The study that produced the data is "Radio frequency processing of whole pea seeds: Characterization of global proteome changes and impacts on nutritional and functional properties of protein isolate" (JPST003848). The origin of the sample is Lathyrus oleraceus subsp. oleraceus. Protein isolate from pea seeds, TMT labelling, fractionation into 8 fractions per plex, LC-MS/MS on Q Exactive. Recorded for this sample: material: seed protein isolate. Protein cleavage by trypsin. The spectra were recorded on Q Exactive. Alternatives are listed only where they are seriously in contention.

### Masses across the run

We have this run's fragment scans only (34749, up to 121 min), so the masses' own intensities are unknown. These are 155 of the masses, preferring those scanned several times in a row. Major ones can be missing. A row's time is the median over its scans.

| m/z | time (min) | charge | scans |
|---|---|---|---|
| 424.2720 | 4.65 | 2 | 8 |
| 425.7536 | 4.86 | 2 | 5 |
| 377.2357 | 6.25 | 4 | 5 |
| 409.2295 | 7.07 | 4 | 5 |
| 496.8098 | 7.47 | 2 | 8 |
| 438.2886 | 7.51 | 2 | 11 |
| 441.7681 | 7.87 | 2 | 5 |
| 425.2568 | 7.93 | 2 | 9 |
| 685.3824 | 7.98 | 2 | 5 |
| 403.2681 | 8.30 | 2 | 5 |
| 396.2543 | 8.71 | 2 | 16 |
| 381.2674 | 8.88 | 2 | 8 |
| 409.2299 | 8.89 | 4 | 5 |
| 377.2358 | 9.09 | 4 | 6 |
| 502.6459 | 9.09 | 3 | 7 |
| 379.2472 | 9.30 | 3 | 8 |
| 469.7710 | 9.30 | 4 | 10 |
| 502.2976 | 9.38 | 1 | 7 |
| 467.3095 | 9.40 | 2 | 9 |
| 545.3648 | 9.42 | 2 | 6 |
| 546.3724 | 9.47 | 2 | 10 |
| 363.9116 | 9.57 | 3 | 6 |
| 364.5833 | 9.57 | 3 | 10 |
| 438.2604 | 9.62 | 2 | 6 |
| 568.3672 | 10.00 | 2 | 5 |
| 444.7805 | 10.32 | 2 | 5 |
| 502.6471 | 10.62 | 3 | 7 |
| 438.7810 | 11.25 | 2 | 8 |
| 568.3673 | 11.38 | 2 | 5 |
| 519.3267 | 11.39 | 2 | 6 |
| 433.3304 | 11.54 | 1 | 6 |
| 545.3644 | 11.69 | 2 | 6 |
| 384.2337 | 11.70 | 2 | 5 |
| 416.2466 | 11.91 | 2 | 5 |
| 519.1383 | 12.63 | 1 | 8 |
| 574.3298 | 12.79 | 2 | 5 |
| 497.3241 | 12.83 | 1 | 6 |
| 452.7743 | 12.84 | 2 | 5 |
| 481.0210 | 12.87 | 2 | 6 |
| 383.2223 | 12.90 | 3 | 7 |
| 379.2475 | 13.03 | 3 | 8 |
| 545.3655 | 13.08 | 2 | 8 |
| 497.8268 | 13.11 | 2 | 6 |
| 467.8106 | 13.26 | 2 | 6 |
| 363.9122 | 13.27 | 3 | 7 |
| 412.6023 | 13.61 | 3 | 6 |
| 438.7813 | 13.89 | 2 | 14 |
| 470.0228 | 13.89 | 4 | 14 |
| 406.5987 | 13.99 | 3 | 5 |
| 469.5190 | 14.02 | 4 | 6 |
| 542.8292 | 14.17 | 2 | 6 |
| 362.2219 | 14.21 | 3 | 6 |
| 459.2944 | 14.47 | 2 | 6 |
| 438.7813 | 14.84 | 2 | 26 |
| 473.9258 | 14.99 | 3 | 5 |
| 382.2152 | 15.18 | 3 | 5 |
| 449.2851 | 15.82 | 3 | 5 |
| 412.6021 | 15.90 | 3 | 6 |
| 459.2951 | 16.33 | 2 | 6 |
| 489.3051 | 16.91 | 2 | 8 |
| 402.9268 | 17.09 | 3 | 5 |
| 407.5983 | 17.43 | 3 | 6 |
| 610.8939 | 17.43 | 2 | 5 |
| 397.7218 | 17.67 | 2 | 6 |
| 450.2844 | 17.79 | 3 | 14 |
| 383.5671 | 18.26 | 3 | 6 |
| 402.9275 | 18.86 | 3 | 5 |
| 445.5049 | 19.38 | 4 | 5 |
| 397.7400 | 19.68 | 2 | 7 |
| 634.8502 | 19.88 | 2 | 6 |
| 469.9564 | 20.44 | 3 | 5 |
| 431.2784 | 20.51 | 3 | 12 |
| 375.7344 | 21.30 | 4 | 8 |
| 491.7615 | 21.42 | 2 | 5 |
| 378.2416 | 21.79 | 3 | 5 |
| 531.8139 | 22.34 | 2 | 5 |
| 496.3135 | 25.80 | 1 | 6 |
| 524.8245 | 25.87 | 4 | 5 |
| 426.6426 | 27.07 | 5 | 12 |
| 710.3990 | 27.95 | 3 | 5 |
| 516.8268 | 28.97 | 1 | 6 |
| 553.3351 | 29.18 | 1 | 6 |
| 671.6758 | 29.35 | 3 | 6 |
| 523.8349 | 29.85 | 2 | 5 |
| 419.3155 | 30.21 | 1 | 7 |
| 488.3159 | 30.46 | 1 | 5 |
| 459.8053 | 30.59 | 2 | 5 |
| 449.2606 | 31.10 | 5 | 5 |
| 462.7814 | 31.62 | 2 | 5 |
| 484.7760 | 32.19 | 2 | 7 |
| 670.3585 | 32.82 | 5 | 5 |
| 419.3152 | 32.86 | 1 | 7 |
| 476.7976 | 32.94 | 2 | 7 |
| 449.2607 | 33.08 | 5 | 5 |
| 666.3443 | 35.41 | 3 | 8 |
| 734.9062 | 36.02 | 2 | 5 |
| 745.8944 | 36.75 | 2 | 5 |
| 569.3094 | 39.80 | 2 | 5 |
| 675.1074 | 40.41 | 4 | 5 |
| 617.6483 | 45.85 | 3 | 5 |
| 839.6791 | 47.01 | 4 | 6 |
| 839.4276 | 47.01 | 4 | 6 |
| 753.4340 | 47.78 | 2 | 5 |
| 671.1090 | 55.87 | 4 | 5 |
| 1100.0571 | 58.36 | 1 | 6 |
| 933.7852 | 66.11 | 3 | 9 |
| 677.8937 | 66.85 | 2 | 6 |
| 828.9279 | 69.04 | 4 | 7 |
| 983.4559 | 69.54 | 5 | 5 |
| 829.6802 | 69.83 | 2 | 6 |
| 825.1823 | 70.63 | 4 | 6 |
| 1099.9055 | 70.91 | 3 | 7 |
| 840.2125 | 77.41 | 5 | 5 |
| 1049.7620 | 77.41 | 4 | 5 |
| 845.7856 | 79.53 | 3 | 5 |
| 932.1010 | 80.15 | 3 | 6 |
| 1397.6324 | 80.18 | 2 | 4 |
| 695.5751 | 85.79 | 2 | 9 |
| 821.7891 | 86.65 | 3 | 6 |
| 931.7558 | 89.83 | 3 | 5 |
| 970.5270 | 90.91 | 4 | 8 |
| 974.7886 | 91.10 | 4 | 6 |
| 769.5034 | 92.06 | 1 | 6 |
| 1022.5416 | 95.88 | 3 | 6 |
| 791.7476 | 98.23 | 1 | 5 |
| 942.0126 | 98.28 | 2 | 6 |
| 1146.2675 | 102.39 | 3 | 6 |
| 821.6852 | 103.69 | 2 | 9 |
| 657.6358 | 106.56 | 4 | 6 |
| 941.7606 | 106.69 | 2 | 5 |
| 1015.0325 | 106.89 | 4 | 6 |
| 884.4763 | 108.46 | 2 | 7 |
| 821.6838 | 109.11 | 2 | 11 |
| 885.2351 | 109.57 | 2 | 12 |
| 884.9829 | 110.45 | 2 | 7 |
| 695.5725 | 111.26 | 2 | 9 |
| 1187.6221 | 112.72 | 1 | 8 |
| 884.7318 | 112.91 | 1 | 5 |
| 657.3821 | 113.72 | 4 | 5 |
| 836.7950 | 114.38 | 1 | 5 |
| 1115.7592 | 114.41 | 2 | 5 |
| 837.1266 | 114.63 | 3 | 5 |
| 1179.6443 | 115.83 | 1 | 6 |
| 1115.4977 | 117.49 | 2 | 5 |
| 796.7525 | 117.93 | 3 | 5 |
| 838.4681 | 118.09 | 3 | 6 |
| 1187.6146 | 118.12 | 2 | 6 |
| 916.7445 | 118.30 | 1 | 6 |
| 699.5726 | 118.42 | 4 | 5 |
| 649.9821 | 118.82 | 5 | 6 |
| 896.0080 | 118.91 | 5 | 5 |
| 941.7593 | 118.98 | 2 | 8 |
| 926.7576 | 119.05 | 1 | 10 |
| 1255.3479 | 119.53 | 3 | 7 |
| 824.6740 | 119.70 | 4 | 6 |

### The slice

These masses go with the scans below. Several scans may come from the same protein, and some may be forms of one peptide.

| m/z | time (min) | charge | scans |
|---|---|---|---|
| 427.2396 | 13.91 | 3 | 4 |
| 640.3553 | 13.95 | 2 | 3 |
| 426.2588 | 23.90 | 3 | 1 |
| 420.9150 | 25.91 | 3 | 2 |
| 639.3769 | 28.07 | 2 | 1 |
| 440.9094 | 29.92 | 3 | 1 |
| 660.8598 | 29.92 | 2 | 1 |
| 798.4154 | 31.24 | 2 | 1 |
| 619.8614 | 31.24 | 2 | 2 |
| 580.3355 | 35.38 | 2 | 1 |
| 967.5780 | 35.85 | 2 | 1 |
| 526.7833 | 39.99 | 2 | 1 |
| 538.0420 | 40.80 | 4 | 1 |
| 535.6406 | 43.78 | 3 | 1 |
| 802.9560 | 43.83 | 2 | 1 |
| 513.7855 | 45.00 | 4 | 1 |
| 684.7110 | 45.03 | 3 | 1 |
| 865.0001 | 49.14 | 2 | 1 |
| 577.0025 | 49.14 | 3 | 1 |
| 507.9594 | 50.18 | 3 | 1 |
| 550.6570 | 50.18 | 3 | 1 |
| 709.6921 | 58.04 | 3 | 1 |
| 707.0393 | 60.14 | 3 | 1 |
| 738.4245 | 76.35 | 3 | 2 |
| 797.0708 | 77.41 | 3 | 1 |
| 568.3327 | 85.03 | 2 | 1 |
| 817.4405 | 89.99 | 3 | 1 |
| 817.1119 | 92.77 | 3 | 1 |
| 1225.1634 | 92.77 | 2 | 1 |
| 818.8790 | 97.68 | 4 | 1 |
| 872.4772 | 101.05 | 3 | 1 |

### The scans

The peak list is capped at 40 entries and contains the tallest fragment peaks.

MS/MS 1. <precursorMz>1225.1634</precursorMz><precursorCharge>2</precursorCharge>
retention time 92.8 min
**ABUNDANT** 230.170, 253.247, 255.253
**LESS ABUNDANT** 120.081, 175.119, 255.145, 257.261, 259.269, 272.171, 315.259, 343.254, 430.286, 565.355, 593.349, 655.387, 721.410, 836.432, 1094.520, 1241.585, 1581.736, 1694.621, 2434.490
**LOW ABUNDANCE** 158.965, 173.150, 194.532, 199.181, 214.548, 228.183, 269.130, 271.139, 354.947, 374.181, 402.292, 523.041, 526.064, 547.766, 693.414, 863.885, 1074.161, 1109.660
Plausible peptides:
- [TMT6plex]-LSYQDEEFVVLLENGVIPR, near certain
From: Probable N-acetyl-gamma-glutamyl-phosphate reductase, chloroplastic (KIW84_063014, A0A9D5A921)
Fragment assignments: 120.081 F immonium, 175.119 y1, 230.170 tag ion, 255.145 y2-17, 271.139 int NGV, 272.171 y2, 315.259 a1, 343.254 b1, 402.292 a2, 430.286 b2, 565.355 a3, 593.349 b3, 655.387 y6, 693.414 a4, 721.410 b4, 836.432 b5, 1094.520 b7, 1109.660 y10, 1241.585 b8

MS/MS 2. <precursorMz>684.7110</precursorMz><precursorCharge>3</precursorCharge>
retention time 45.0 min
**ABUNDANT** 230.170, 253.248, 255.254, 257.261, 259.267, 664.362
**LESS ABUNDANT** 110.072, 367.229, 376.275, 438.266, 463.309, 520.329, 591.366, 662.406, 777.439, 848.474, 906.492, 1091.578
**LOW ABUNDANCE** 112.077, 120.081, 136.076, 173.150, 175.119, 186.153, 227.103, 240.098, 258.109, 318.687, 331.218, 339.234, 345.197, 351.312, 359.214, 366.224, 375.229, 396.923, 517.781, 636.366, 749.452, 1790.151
Plausible peptides:
- [TMT6plex]-HAPEIEQGLADAAGSK[TMT6plex], near certain
From: Probable N-acetyl-gamma-glutamyl-phosphate reductase, chloroplastic (KIW84_063014, A0A9D5A921)
Fragment assignments: 110.072 H immonium, 230.170 tag ion, 258.109 int ADA, 339.234 a1, 367.229 b1, 376.275 y1, 438.266 b2, 463.309 y2, 517.781 b7(2+), 520.329 y3, 591.366 y4, 636.366 a4, 662.406 y5, 664.362 b4, 749.452 a5, 777.439 b5, 848.474 y7, 906.492 b6, 1091.578 b8

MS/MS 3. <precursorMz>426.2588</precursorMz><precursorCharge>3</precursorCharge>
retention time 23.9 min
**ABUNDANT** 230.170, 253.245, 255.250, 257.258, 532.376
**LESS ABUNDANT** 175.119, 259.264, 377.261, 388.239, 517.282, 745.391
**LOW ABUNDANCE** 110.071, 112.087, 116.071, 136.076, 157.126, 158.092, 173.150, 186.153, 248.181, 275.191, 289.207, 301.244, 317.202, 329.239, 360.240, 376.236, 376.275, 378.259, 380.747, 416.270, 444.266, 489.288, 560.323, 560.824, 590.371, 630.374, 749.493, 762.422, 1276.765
Plausible peptides:
- [TMT6plex]-SAEIDK[TMT6plex]R, near certain
From: Signal recognition particle 14 kDa protein (KIW84_020021, A0A9D5B7A5)
Fragment assignments: 112.087 R-17 immonium, 158.092 y1-17, 175.119 y1, 230.170 tag ion, 289.207 a1, 317.202 b1, 360.240 a2, 380.747 y4(2+), 388.239 b2, 489.288 a3, 517.282 b3, 532.376 y2, 745.391 b5, 1276.765 precursor

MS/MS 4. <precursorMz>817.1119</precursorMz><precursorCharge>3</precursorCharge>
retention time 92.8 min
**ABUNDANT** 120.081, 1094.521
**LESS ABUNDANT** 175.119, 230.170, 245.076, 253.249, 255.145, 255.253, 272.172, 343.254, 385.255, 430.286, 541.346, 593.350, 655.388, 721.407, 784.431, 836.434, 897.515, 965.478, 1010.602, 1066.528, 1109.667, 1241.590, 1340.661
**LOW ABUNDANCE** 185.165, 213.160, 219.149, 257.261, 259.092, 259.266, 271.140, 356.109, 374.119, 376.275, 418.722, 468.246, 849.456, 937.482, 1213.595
The same neutral mass as scan 1, in a different charge state and at about the same time. The peaks in common include scan 1's b4, b5, b7, b8, y1, y2, y6 and y10.
Plausible peptides:
- [TMT6plex]-LSYQDEEFVVLLENGVIPR, near certain
From: Probable N-acetyl-gamma-glutamyl-phosphate reductase, chloroplastic (KIW84_063014, A0A9D5A921)
Fragment assignments: 120.081 F immonium, 175.119 y1, 185.165 int VL-28, 213.160 int VL, 230.170 tag ion, 245.076 int DE, 255.145 y2-17, 259.092 int EE, 271.140 int NGV, 272.172 y2, 343.254 b1, 356.109 int DEE-18, 374.119 int DEE, 385.255 y3, 430.286 b2, 541.346 y5, 593.350 b3, 655.388 y6, 721.407 b4, 784.431 y7, 836.434 b5, 897.515 y8, 937.482 a6, 965.478 b6, 1010.602 y9, 1066.528 a7, 1094.521 b7, 1109.667 y10, 1213.595 a8, 1241.590 b8, 1340.661 b9

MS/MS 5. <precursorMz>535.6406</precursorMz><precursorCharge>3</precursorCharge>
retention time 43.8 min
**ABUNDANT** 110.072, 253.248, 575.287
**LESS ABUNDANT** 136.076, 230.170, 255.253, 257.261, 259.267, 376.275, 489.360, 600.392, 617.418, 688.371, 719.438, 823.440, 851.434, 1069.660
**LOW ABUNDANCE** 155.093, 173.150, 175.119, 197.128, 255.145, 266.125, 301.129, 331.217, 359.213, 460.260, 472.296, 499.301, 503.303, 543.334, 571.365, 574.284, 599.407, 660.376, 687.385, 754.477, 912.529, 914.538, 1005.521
Plausible peptides:
- [TMT6plex]-TEDLYHQLK[TMT6plex], near certain
From: Probable N-acetyl-gamma-glutamyl-phosphate reductase, chloroplastic (KIW84_063014, A0A9D5A921)
Fragment assignments: 110.072 H immonium, 136.076 Y immonium, 230.170 tag ion, 266.125 int HQ, 301.129 int YH, 331.217 b1, 376.275 y1, 460.260 b2, 489.360 y2, 575.287 b3, 599.407 y3-18, 600.392 y3-17, 617.418 y3, 660.376 a4, 688.371 b4, 754.477 y4, 823.440 a5, 851.434 b5

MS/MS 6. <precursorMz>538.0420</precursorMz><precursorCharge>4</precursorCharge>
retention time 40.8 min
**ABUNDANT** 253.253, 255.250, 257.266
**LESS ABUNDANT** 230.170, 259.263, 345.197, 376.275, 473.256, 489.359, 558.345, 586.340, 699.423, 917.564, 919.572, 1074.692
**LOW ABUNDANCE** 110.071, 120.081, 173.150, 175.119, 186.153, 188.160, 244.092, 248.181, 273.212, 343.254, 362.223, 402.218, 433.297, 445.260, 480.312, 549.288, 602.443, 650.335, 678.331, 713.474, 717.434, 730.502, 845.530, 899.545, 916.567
Plausible peptides: no reliable match

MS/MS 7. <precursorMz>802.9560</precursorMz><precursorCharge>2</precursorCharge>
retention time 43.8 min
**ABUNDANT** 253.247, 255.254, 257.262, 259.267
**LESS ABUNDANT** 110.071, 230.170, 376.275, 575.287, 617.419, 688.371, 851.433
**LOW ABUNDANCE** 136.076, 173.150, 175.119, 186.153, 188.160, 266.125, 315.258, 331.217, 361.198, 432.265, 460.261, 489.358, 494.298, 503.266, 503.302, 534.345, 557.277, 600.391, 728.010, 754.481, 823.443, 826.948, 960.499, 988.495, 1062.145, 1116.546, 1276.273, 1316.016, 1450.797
Same neutral mass as scan 5, in a different charge state and at about the same time. Shared peaks include that scan's b2, b3, b4, b5, y1, y2, y3 and y4.
Plausible peptides:
- [TMT6plex]-TEDLYHQLK[TMT6plex], near certain
From: Probable N-acetyl-gamma-glutamyl-phosphate reductase, chloroplastic (KIW84_063014, A0A9D5A921)
Fragment assignments: 110.071 H immonium, 136.076 Y immonium, 230.170 tag ion, 331.217 b1, 376.275 y1, 432.265 a2, 460.261 b2, 489.358 y2, 557.277 b3-18, 575.287 b3, 600.391 y3-17, 617.419 y3, 688.371 b4, 754.481 y4, 823.443 a5, 851.433 b5, 960.499 a6, 988.495 b6, 1116.546 b7

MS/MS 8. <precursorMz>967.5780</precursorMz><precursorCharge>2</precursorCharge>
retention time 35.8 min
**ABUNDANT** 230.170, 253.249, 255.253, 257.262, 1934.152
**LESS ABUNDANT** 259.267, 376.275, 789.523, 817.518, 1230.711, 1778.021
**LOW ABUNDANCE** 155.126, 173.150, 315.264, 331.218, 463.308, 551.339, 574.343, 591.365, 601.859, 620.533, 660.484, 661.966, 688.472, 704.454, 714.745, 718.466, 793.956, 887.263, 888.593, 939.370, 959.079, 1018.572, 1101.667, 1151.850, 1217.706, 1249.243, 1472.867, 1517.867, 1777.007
Plausible peptides:
- [TMT6plex]-TK[TMT6plex]EVGQEIQSK[TMT6plex], near certain
From: Oleosin (KIW84_035287, A0A9D4Y0S6)
Fragment assignments: 230.170 tag ion, 331.218 b1, 376.275 y1, 463.308 y2, 551.339 b6(2+), 574.343 y3-17, 591.365 y3, 660.484 a2, 688.472 b2, 704.454 y4, 789.523 a3, 793.956 y10-17(2+), 817.518 b3, 1018.572 y7, 1101.667 b6, 1230.711 b7, 1934.152 precursor

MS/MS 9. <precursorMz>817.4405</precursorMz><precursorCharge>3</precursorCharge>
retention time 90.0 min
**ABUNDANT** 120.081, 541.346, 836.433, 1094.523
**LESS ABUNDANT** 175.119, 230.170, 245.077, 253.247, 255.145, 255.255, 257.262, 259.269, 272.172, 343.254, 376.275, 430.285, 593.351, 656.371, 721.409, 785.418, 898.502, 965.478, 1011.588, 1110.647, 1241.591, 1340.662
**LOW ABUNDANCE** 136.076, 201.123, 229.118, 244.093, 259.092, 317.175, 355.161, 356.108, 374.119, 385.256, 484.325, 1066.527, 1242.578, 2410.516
Relative to scan 4, this peptide measures about 0.99 Da heavier. Shared peaks include scan 4's b6, b7, b8, b9, y1, y2, y3 and y5. Moved by the same mass: that scan's y6 to 656.371, y7 to 785.418, y8 to 898.502, y9 to 1011.588, y10 to 1110.647.
Plausible peptides:
- [TMT6plex]-LSYQDEEFVVLLEN[Deamidated]GVIPR, near certain
From: Probable N-acetyl-gamma-glutamyl-phosphate reductase, chloroplastic (KIW84_063014, A0A9D5A921)
Fragment assignments: 120.081 F immonium, 136.076 Y immonium, 175.119 y1, 230.170 tag ion, 244.093 int QD, 245.077 int DE, 255.145 y2-17, 259.092 int EE, 272.172 y2, 343.254 b1, 356.108 int DEE-18, 374.119 int DEE, 385.256 y3, 430.285 b2, 484.325 y4, 541.346 y5, 593.351 b3, 656.371 y6, 721.409 b4, 785.418 y7, 836.433 b5, 898.502 y8, 965.478 b6, 1011.588 y9, 1066.527 a7, 1094.523 b7, 1110.647 y10, 1241.591 b8, 1340.662 b9

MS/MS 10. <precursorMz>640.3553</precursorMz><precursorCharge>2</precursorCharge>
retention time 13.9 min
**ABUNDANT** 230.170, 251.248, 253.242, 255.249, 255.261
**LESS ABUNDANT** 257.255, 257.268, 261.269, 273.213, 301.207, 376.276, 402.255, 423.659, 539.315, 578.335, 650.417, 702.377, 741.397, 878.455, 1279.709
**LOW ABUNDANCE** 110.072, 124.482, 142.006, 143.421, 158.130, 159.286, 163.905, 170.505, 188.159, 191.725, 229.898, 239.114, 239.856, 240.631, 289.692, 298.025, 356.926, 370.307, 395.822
Plausible peptides:
- [TMT6plex]-ATHYSDK[TMT6plex], near certain
From: Oleosin (KIW84_035287, A0A9D4Y0S6)
Fragment assignments: 110.072 H immonium, 230.170 tag ion, 273.213 a1, 301.207 b1, 376.276 y1, 402.255 b2, 539.315 b3, 578.335 y3, 702.377 b4, 741.397 y4, 878.455 y5, 1279.709 precursor

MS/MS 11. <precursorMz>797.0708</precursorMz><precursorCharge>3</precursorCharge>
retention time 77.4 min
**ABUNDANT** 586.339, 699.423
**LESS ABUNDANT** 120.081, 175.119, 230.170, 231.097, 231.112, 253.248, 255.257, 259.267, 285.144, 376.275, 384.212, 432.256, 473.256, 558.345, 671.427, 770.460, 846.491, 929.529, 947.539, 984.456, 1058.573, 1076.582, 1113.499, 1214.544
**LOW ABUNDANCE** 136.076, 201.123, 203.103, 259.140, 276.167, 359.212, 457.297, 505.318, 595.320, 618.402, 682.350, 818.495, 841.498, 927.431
Plausible peptides:
- [TMT6plex]-ENLLFTEVTEGMNSYGVTR, near certain
From: Probable N-acetyl-gamma-glutamyl-phosphate reductase, chloroplastic (KIW84_063014, A0A9D5A921)
Fragment assignments: 120.081 F immonium, 136.076 Y immonium, 175.119 y1, 201.123 int VT, 203.103 int TE-28, 230.170 tag ion, 231.097 int TE, 259.140 y2-17, 276.167 y2, 359.212 b1, 432.256 y4, 473.256 b2, 558.345 a3, 586.339 b3, 595.320 y5, 671.427 a4, 682.350 y6, 699.423 b4, 818.495 a5, 846.491 b5, 927.431 y8, 929.529 b6-18, 947.539 b6, 984.456 y9, 1058.573 b7-18, 1076.582 b7, 1113.499 y10, 1214.544 y11

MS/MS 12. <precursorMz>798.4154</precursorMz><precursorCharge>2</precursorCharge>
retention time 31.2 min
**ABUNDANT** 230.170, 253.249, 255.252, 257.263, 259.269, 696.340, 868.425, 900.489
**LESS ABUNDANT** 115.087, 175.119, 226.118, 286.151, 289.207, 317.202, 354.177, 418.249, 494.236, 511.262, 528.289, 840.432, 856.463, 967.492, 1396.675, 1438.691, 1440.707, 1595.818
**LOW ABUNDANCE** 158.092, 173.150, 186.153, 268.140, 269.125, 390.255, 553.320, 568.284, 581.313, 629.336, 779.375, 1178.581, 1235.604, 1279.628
Plausible peptides:
- [TMT6plex]-STYDTAVTPQQR, near certain
From: Oleosin (KIW84_035287, A0A9D4Y0S6)
Fragment assignments: 158.092 y1-17, 175.119 y1, 230.170 tag ion, 286.151 y2-17, 289.207 a1, 317.202 b1, 354.177 int PQQ, 390.255 a2, 418.249 b2, 511.262 y4-17, 528.289 y4, 553.320 a3, 581.313 b3, 629.336 y5, 696.340 b4, 779.375 b5-18, 840.432 a6, 868.425 b6, 900.489 y8, 967.492 b7, 1178.581 y10, 1279.628 y11, 1595.818 precursor

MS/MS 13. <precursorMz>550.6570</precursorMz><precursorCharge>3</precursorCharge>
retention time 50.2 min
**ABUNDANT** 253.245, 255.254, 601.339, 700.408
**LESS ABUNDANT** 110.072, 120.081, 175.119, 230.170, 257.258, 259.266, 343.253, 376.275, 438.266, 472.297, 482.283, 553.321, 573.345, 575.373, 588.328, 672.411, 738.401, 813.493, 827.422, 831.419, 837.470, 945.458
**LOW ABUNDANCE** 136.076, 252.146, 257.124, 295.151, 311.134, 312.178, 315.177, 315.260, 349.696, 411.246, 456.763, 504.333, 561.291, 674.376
Plausible peptides:
- [TMT6plex]-IEEVIVGQAAVHR, near certain
From: IAA-amino acid hydrolase ILR1-like 1 (KIW84_045961, A0A9D5AXY2)
Fragment assignments: 110.072 H immonium, 175.119 y1, 230.170 tag ion, 257.124 int GQA, 295.151 y2-17, 312.178 y2, 315.260 a1, 343.253 b1, 411.246 y3, 472.297 b2, 482.283 y4, 553.321 y5, 573.345 a3, 601.339 b3, 672.411 a4, 700.408 b4, 738.401 y7, 813.493 b5, 837.470 y8

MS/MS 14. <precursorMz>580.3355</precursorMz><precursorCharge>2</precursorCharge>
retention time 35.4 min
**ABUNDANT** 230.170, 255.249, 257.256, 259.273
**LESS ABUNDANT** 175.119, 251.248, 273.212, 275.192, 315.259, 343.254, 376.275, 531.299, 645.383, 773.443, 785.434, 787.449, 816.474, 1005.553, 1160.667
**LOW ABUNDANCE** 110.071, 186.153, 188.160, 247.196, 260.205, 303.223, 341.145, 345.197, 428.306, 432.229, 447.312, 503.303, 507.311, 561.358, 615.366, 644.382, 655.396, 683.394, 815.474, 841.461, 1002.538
Plausible peptides:
- [TMT6plex]-DSVLQVNR, very likely
From: Phytocyanin domain-containing protein (KIW84_051134, A0A9D4WNC8)
Fragment assignments: 175.119 y1, 230.170 tag ion, 345.197 b1, 432.229 b2, 503.303 a3, 531.299 b3, 644.382 b4, 815.474 y7

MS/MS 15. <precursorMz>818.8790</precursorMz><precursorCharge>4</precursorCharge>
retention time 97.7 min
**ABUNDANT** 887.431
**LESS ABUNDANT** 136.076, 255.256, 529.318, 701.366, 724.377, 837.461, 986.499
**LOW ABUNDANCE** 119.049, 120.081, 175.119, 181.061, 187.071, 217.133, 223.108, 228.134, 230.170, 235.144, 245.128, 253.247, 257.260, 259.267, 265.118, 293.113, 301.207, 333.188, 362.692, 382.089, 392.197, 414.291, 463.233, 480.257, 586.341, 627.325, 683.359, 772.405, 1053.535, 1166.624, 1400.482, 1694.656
Plausible peptides:
- [+229.1629]-ALDGDADVYEC[+45.9877]SYVQSDLTDLPFFASR, very likely
From: malate dehydrogenase (nemdh, O81609)
Fragment assignments: 120.081 F immonium, 136.076 Y immonium, 175.119 y1, 187.071 int DA, 217.133 int PF-28, 228.134 int VQ, 230.170 tag ion, 245.128 int PF, 265.118 int YE-28, 293.113 int YE, 301.207 b1, 333.188 y3, 362.692 y6(2+), 392.197 int PFF, 414.291 b2, 463.233 y4-17, 480.257 y4, 529.318 b3, 586.341 b4, 627.325 y5, 683.359 b5-18, 701.366 b5, 724.377 y6, 772.405 b6, 837.461 y7, 887.431 b7, 986.499 b8, 1053.535 y9, 1166.624 y10

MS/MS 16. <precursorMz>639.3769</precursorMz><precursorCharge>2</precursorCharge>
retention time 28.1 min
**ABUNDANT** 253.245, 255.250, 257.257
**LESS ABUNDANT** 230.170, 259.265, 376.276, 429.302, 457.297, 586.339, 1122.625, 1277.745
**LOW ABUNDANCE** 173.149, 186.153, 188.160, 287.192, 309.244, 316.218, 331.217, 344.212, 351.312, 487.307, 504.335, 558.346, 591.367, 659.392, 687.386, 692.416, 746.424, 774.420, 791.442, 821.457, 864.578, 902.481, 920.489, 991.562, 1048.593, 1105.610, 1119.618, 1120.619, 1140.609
Plausible peptides:
- [TMT6plex]-GGIETSQK[TMT6plex], near certain
From: Probable N-acetyl-gamma-glutamyl-phosphate reductase, chloroplastic (KIW84_063014, A0A9D5A921)
Fragment assignments: 230.170 tag ion, 287.192 b1, 316.218 a2, 344.212 b2, 376.276 y1, 429.302 a3, 457.297 b3, 487.307 y2-17, 504.335 y2, 558.346 a4, 586.339 b4, 591.367 y3, 659.392 a5, 687.386 b5, 692.416 y4, 746.424 a6, 774.420 b6, 821.457 y5, 902.481 b7, 991.562 y7, 1277.745 precursor

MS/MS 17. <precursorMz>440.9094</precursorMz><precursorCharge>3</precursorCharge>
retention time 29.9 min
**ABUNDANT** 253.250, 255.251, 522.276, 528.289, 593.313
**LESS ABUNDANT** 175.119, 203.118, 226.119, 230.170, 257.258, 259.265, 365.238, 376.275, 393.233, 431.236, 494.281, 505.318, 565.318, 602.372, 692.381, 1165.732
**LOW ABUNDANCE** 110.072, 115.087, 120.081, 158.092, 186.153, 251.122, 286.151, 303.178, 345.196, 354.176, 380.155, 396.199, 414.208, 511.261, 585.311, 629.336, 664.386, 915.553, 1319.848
Plausible peptides:
- [TMT6plex]-YEAVTPQQR, near certain
From: Oleosin (KIW84_035287, A0A9D4Y0S6)
Fragment assignments: 158.092 y1-17, 175.119 y1, 226.119 int PQ, 230.170 tag ion, 286.151 y2-17, 303.178 y2, 354.176 int PQQ, 365.238 a1, 393.233 b1, 414.208 y3-17, 431.236 y3, 494.281 a2, 511.261 y4-17, 522.276 b2, 528.289 y4, 565.318 a3, 593.313 b3, 629.336 y5, 664.386 a4, 692.381 b4

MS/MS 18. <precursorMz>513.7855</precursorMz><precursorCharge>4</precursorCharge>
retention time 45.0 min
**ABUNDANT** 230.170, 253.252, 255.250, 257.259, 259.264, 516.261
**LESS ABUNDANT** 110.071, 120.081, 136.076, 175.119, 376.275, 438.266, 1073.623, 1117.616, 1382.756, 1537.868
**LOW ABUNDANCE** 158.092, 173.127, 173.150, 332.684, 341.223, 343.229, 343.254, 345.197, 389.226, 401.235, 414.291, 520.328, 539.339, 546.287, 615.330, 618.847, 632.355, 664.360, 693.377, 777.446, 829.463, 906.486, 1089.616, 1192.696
The same neutral mass as scan 2, in a different charge state and at about the same time. Recurring here: scan 2's b2, b4, b5, b6, y1 and y3.
Plausible peptides:
- [TMT6plex]-HAPEIEQGLADAAGSK[TMT6plex], very likely
From: Probable N-acetyl-gamma-glutamyl-phosphate reductase, chloroplastic (KIW84_063014, A0A9D5A921)
Fragment assignments: 110.071 H immonium, 230.170 tag ion, 332.684 b4(2+), 376.275 y1, 389.226 b5(2+), 438.266 b2, 520.328 y3, 546.287 b8(2+), 664.360 b4, 777.446 b5, 906.486 b6

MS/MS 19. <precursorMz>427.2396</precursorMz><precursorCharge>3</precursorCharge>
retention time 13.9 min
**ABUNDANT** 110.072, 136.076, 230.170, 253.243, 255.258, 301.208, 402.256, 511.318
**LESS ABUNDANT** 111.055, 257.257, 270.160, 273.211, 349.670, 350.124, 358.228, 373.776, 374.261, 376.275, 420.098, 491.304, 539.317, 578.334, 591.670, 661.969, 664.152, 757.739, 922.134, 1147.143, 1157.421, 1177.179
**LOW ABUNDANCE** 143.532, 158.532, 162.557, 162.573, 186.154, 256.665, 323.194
Same neutral mass as scan 10, in a different charge state and at about the same time. The peaks in common include scan 10's b1, b2, b3, y1 and y3.
Plausible peptides:
- [TMT6plex]-ATHYSDK[TMT6plex], near certain
From: Oleosin (KIW84_035287, A0A9D4Y0S6)
Fragment assignments: 110.072 H immonium, 136.076 Y immonium, 230.170 tag ion, 270.160 b3(2+), 273.211 a1, 301.208 b1, 374.261 a2, 376.275 y1, 402.256 b2, 491.304 y2, 511.318 a3, 539.317 b3, 578.334 y3

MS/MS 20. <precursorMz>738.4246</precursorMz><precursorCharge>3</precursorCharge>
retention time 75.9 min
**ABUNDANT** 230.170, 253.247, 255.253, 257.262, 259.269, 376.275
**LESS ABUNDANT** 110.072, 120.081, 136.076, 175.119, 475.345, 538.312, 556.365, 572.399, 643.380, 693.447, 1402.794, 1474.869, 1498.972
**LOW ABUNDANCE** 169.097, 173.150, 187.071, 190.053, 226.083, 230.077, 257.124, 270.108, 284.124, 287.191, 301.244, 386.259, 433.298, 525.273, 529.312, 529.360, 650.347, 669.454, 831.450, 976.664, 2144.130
Plausible peptides: no reliable match

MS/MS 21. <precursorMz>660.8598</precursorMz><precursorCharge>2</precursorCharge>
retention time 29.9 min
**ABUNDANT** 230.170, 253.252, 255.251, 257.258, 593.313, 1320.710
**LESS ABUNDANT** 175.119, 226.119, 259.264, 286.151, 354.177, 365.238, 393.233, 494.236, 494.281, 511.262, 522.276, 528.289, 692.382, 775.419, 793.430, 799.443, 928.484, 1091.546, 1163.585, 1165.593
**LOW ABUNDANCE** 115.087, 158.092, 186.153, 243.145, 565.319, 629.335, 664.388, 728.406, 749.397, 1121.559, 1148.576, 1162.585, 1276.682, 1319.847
Same neutral mass as scan 17, at another charge and at about the same time. The peaks in common include that scan's b1, b2, b3, b4, y1, y4 and y5.
Plausible peptides:
- [TMT6plex]-YEAVTPQQR, near certain
From: Oleosin (KIW84_035287, A0A9D4Y0S6)
Fragment assignments: 158.092 y1-17, 175.119 y1, 230.170 tag ion, 286.151 y2-17, 354.177 int PQQ, 365.238 a1, 393.233 b1, 494.281 a2, 511.262 y4-17, 522.276 b2, 528.289 y4, 565.319 a3, 593.313 b3, 629.335 y5, 664.388 a4, 692.382 b4, 728.406 y6, 775.419 b5-18, 793.430 b5, 799.443 y7, 928.484 y8, 1320.710 precursor

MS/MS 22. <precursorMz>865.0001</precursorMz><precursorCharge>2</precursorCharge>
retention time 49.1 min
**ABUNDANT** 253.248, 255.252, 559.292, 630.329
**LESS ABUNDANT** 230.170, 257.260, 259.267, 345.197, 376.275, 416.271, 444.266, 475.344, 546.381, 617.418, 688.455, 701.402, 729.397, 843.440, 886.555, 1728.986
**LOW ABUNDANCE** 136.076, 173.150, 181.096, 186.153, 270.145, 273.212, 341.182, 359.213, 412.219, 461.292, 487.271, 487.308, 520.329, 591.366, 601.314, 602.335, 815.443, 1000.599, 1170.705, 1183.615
Plausible peptides:
- [TMT6plex]-DVDAVNPTAAAVK[TMT6plex], near certain
From: Membrane steroid-binding protein 1 (KIW84_065398, A0A9D4WCW2)
Fragment assignments: 230.170 tag ion, 270.145 int PTA, 341.182 int PTAA, 345.197 b1, 376.275 y1, 412.219 int VNPT, 416.271 a2, 444.266 b2, 475.344 y2, 546.381 y3, 559.292 b3, 602.335 a4, 617.418 y4, 630.329 b4, 688.455 y5, 701.402 a5, 729.397 b5, 815.443 a6, 843.440 b6, 886.555 y7, 1000.599 y8, 1170.705 y10, 1183.615 b10, 1728.986 precursor

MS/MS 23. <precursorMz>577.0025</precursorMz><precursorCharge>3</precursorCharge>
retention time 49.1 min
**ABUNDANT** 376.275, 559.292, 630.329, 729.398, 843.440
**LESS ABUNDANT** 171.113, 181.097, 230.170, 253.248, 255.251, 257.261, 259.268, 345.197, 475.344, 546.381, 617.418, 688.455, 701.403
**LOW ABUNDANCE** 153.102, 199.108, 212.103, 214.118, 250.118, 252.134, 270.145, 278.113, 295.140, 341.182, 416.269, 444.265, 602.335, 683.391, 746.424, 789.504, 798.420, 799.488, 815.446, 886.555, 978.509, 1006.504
Same neutral mass as scan 22, at another charge and at about the same time. The peaks in common include that scan's b5, b6, y1, y2, y3, y4, y5 and y7.
Plausible peptides:
- [TMT6plex]-DVDAVNPTAAAVK[TMT6plex], near certain
From: Membrane steroid-binding protein 1 (KIW84_065398, A0A9D4WCW2)
Fragment assignments: 171.113 int AV, 181.097 int PT-18, 199.108 int PT, 212.103 int NP, 214.118 int VN, 230.170 tag ion, 252.134 int PTA-18, 270.145 int PTA, 341.182 int PTAA, 345.197 b1, 376.275 y1, 416.269 a2, 444.265 b2, 475.344 y2, 546.381 y3, 559.292 b3, 602.335 a4, 617.418 y4, 630.329 b4, 688.455 y5, 701.403 a5, 729.398 b5, 789.504 y6, 815.446 a6, 843.440 b6, 886.555 y7

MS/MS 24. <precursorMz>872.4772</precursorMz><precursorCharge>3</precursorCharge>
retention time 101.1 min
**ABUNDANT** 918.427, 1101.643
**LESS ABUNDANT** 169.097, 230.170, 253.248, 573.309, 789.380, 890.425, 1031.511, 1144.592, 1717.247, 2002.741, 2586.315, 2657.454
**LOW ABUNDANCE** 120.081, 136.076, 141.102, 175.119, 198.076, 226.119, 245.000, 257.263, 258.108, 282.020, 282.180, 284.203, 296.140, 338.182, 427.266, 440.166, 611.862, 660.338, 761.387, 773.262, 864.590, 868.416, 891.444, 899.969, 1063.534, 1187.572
Plausible peptides:
- [TMT6plex]-DLDSEELLEQLPALQQLLYR, very likely
From: ENTH domain-containing protein (KIW84_072069, A0A9D4ZWP8)
Fragment assignments: 136.076 Y immonium, 141.102 int PA-28, 169.097 int PA, 175.119 y1, 230.170 tag ion, 258.108 int EQ, 282.180 int LPA, 338.182 y2, 573.309 b3, 660.338 b4, 761.387 a5, 789.380 b5, 890.425 a6, 918.427 b6, 1031.511 b7, 1101.643 y9, 1144.592 b8

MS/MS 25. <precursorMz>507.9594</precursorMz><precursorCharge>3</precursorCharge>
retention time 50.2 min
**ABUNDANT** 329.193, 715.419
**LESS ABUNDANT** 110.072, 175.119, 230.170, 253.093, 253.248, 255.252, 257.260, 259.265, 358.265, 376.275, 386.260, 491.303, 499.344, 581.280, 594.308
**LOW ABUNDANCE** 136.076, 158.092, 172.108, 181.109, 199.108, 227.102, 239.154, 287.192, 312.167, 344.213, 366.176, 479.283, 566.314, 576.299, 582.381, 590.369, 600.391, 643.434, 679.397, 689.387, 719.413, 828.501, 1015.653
Plausible peptides:
- [TMT6plex]-GVITDIIHDPGR, near certain
From: a variant or close relative of 60S ribosomal protein L8-3 (KIW84_033644, A0A9D4XWB9)
Fragment assignments: 110.072 H immonium, 158.092 y1-17, 175.119 y1, 230.170 tag ion, 253.093 int HD, 287.192 b1, 312.167 y3-17, 329.193 y3, 358.265 a2, 366.176 int IHD, 386.260 b2, 499.344 b3, 581.280 y5, 582.381 b4-18, 600.391 b4, 715.419 b5, 828.501 b6

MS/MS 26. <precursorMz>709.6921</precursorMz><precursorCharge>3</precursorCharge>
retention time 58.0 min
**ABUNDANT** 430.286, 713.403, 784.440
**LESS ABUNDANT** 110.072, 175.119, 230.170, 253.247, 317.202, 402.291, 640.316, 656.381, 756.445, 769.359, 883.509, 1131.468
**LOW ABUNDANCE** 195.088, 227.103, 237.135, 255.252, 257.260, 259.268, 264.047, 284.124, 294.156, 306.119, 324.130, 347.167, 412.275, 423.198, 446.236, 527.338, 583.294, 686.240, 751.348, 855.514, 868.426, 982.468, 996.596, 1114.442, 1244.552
Plausible peptides:
- [+229.1629]-SIPEGAVIC[+45.9877]NVEGHVGDR, very likely
From: 60S ribosomal protein L8-3 (KIW84_033644, A0A9D4XWB9)
Fragment assignments: 110.072 H immonium, 175.119 y1, 195.088 int GH, 227.103 int PE, 230.170 tag ion, 237.135 int HV, 264.047 int C[+45.9877]N, 284.124 int PEG, 294.156 int GHV, 306.119 int EGH-18, 317.202 b1, 324.130 int EGH, 347.167 y3, 402.291 a2, 412.275 b2-18, 423.198 int VEGH, 430.286 b2, 446.236 y4, 527.338 b3, 583.294 y5, 640.316 y6, 656.381 b4, 713.403 b5, 751.348 y7-18, 756.445 a6, 769.359 y7, 784.440 b6, 855.514 a7, 868.426 y8, 883.509 b7, 982.468 y9, 996.596 b8, 1114.442 y10-17, 1131.468 y10, 1244.552 y11

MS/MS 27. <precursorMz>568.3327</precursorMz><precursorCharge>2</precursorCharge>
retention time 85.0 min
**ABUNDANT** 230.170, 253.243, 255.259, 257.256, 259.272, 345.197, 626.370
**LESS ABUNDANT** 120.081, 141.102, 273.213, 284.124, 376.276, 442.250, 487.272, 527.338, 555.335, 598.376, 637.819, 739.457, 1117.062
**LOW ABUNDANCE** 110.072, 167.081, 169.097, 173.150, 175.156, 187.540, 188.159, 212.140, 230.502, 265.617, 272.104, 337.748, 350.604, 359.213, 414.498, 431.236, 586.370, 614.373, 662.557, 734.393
Plausible peptides: none found

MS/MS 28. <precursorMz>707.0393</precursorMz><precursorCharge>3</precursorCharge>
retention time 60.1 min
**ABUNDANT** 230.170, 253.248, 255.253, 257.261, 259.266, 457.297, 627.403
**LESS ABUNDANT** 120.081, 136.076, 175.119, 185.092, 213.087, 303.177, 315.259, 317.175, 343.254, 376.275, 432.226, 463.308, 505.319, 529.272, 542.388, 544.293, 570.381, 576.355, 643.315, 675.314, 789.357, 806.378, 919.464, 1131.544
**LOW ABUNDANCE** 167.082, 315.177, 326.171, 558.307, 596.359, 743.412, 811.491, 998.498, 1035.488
Plausible peptides:
- [TMT6plex]-IPSSEADSLNNWAEK[TMT6plex], very likely
From: Phytocyanin domain-containing protein (KIW84_051134, A0A9D4WNC8)
Fragment assignments: 230.170 tag ion, 315.259 a1, 343.254 b1, 376.275 y1, 505.319 y2, 576.355 y3, 596.359 b4-18, 743.412 b5, 998.498 b8-18
Likely co-fragmented peptide: [TMT6plex]-LNIGPSSSPDIYNPEAGR/3 at m/z 706.03, with 175.119 y1, 303.177 y3, 457.297 b2, 529.272 y5, 570.381 b3, 627.403 b4, 643.315 y6, 806.378 y7, 811.491 b6, 919.464 y8, 1131.544 y10

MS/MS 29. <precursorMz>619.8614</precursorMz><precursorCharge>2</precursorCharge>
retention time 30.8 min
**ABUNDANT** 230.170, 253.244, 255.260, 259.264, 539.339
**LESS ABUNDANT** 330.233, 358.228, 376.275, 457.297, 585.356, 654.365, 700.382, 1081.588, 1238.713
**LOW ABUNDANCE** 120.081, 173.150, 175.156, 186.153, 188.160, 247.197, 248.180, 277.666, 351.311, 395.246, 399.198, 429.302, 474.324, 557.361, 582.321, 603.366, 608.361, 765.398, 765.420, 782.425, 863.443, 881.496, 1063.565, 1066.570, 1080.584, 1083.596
Plausible peptides:
- [TMT6plex]-GANLDYK[TMT6plex], long shot
From: Formin-like protein (KIW84_043796, A0A9D5AS81), if the peptide is right
Fragment assignments: 230.170 tag ion, 330.233 a2, 358.228 b2, 376.275 y1, 539.339 y2, 557.361 a4, 585.356 b4, 654.365 y3, 700.382 b5, 863.443 b6, 881.496 y5, 1238.713 precursor

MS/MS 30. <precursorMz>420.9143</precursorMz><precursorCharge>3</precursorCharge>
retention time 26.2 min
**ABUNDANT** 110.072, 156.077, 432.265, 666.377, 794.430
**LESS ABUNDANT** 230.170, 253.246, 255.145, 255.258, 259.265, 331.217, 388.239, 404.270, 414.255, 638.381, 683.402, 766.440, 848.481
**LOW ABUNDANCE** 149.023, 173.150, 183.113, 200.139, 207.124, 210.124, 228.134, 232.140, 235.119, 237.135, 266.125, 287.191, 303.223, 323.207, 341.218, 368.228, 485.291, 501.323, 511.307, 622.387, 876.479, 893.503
Plausible peptides:
- [TMT6plex]-TTPHQVLVH, near certain
From: Oleosin (KIW84_035287, A0A9D4Y0S6)
Fragment assignments: 110.072 H immonium, 156.077 y1, 200.139 int QV-28, 207.124 int PH-28, 228.134 int QV, 230.170 tag ion, 235.119 int PH, 237.135 y2-18, 255.145 y2, 266.125 int HQ, 303.223 a1, 331.217 b1, 341.218 int QVL, 368.228 y3, 404.270 a2, 414.255 b2-18, 432.265 b2, 501.323 a3, 511.307 b3-18, 638.381 a4, 666.377 b4, 766.440 a5, 794.430 b5, 876.479 b6-17, 893.503 b6

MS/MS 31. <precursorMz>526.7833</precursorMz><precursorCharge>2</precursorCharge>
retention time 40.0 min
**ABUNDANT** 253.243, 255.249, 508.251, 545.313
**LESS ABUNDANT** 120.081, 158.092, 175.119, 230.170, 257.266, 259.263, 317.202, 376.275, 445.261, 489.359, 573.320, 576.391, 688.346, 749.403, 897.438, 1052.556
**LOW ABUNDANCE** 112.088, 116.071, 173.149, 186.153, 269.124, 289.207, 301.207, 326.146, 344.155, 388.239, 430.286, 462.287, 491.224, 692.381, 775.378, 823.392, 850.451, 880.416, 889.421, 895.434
Plausible peptides:
- [TMT6plex]-SLDFGER, near certain
From: 60S ribosomal protein L8-3 (KIW84_033644, A0A9D4XWB9)
Fragment assignments: 112.088 R-17 immonium, 120.081 F immonium, 158.092 y1-17, 175.119 y1, 230.170 tag ion, 289.207 a1, 317.202 b1, 344.155 y3-17, 430.286 b2, 491.224 y4-17, 508.251 y4, 545.313 b3, 692.381 b4, 749.403 b5, 1052.556 precursor
Likely co-fragmented peptide: [TMT6plex]-ASGQDSNLSLK[TMT6plex]/3 at m/z 526.64, with 376.275 y1, 388.239 b2, 445.261 b3, 489.359 y2, 573.320 b4, 576.391 y3, 688.346 b5, 775.378 b6, 889.421 b7

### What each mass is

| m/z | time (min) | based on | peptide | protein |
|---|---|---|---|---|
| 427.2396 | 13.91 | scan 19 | [TMT6plex]-ATHYSDK[TMT6plex] | Oleosin (A0A9D4Y0S6) |
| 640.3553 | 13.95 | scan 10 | [TMT6plex]-ATHYSDK[TMT6plex] | Oleosin (A0A9D4Y0S6) |
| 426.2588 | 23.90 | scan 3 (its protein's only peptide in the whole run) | [TMT6plex]-SAEIDK[TMT6plex]R | Signal recognition particle 14 kDa protein (A0A9D5B7A5) (rests on one peptide) |
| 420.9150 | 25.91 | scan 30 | [TMT6plex]-TTPHQVLVH | Oleosin (A0A9D4Y0S6) |
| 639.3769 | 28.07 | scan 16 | [TMT6plex]-GGIETSQK[TMT6plex] | Probable N-acetyl-gamma-glutamyl-phosphate reductase, chloroplastic (A0A9D5A921) |
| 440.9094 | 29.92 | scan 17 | [TMT6plex]-YEAVTPQQR | Oleosin (A0A9D4Y0S6) |
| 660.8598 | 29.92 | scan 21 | [TMT6plex]-YEAVTPQQR | Oleosin (A0A9D4Y0S6) |
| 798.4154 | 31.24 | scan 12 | [TMT6plex]-STYDTAVTPQQR | Oleosin (A0A9D4Y0S6) |
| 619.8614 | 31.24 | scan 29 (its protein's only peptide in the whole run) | [TMT6plex]-GANLDYK[TMT6plex] (only a guess) | Formin-like protein (A0A9D5AS81), if the peptide is right (rests on one peptide) |
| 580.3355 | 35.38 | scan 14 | [TMT6plex]-DSVLQVNR | Phytocyanin domain-containing protein (A0A9D4WNC8) |
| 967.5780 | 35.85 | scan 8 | [TMT6plex]-TK[TMT6plex]EVGQEIQSK[TMT6plex] | Oleosin (A0A9D4Y0S6) |
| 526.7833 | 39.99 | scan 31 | [TMT6plex]-SLDFGER | 60S ribosomal protein L8-3 (A0A9D4XWB9) |
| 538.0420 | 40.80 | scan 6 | unknown | - |
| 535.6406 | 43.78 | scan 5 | [TMT6plex]-TEDLYHQLK[TMT6plex] | Probable N-acetyl-gamma-glutamyl-phosphate reductase, chloroplastic (A0A9D5A921) |
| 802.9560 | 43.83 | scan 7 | [TMT6plex]-TEDLYHQLK[TMT6plex] | Probable N-acetyl-gamma-glutamyl-phosphate reductase, chloroplastic (A0A9D5A921) |
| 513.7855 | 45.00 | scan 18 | [TMT6plex]-HAPEIEQGLADAAGSK[TMT6plex] | Probable N-acetyl-gamma-glutamyl-phosphate reductase, chloroplastic (A0A9D5A921) |
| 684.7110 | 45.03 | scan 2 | [TMT6plex]-HAPEIEQGLADAAGSK[TMT6plex] | Probable N-acetyl-gamma-glutamyl-phosphate reductase, chloroplastic (A0A9D5A921) |
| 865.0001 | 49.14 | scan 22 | [TMT6plex]-DVDAVNPTAAAVK[TMT6plex] | Membrane steroid-binding protein 1 (A0A9D4WCW2) |
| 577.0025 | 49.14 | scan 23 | [TMT6plex]-DVDAVNPTAAAVK[TMT6plex] | Membrane steroid-binding protein 1 (A0A9D4WCW2) |
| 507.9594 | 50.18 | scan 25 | [TMT6plex]-GVITDIIHDPGR | a variant or close relative of 60S ribosomal protein L8-3 (A0A9D4XWB9) |
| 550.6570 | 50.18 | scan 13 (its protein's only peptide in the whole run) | [TMT6plex]-IEEVIVGQAAVHR | IAA-amino acid hydrolase ILR1-like 1 (A0A9D5AXY2) (rests on one peptide) |
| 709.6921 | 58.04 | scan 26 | [+229.1629]-SIPEGAVIC[+45.9877]NVEGHVGDR | 60S ribosomal protein L8-3 (A0A9D4XWB9) |
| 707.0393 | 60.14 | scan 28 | [TMT6plex]-IPSSEADSLNNWAEK[TMT6plex] | Phytocyanin domain-containing protein (A0A9D4WNC8) |
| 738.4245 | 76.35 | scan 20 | unknown | - |
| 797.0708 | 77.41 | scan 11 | [TMT6plex]-ENLLFTEVTEGMNSYGVTR | Probable N-acetyl-gamma-glutamyl-phosphate reductase, chloroplastic (A0A9D5A921) |
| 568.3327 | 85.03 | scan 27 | unknown | - |
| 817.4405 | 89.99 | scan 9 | [TMT6plex]-LSYQDEEFVVLLEN[Deamidated]GVIPR | Probable N-acetyl-gamma-glutamyl-phosphate reductase, chloroplastic (A0A9D5A921) |
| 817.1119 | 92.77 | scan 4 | [TMT6plex]-LSYQDEEFVVLLENGVIPR | Probable N-acetyl-gamma-glutamyl-phosphate reductase, chloroplastic (A0A9D5A921) |
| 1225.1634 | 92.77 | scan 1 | [TMT6plex]-LSYQDEEFVVLLENGVIPR | Probable N-acetyl-gamma-glutamyl-phosphate reductase, chloroplastic (A0A9D5A921) |
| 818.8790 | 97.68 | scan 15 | [+229.1629]-ALDGDADVYEC[+45.9877]SYVQSDLTDLPFFASR | nemdh |
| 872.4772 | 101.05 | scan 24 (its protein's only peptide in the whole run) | [TMT6plex]-DLDSEELLEQLPALQQLLYR | ENTH domain-containing protein (A0A9D4ZWP8) (rests on one peptide) |

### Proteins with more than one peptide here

- Scans 1, 2, 4, 5, 7, 9, 11, 16 and 18: 5 peptides of Probable N-acetyl-gamma-glutamyl-phosphate reductase, chloroplastic (KIW84_063014, A0A9D5A921). These scans cover residues 62-69, 257-275, 278-293 and 323-350 of its 413 residues.
- Scans 8, 10, 12, 17, 19, 21 and 30: 5 peptides of Oleosin (KIW84_035287, A0A9D4Y0S6). These scans cover residues 5-13, 18-38, 53-59 and 179-189 of its 201 residues.
- Scans 14 and 28: 2 peptides of Phytocyanin domain-containing protein (KIW84_051134, A0A9D4WNC8). These scans cover residues 38-52 and 70-77 of its 185 residues.
- Scans 25, 26 and 31: 3 peptides of 60S ribosomal protein L8-3 (KIW84_033644, A0A9D4XWB9) or of its close relatives.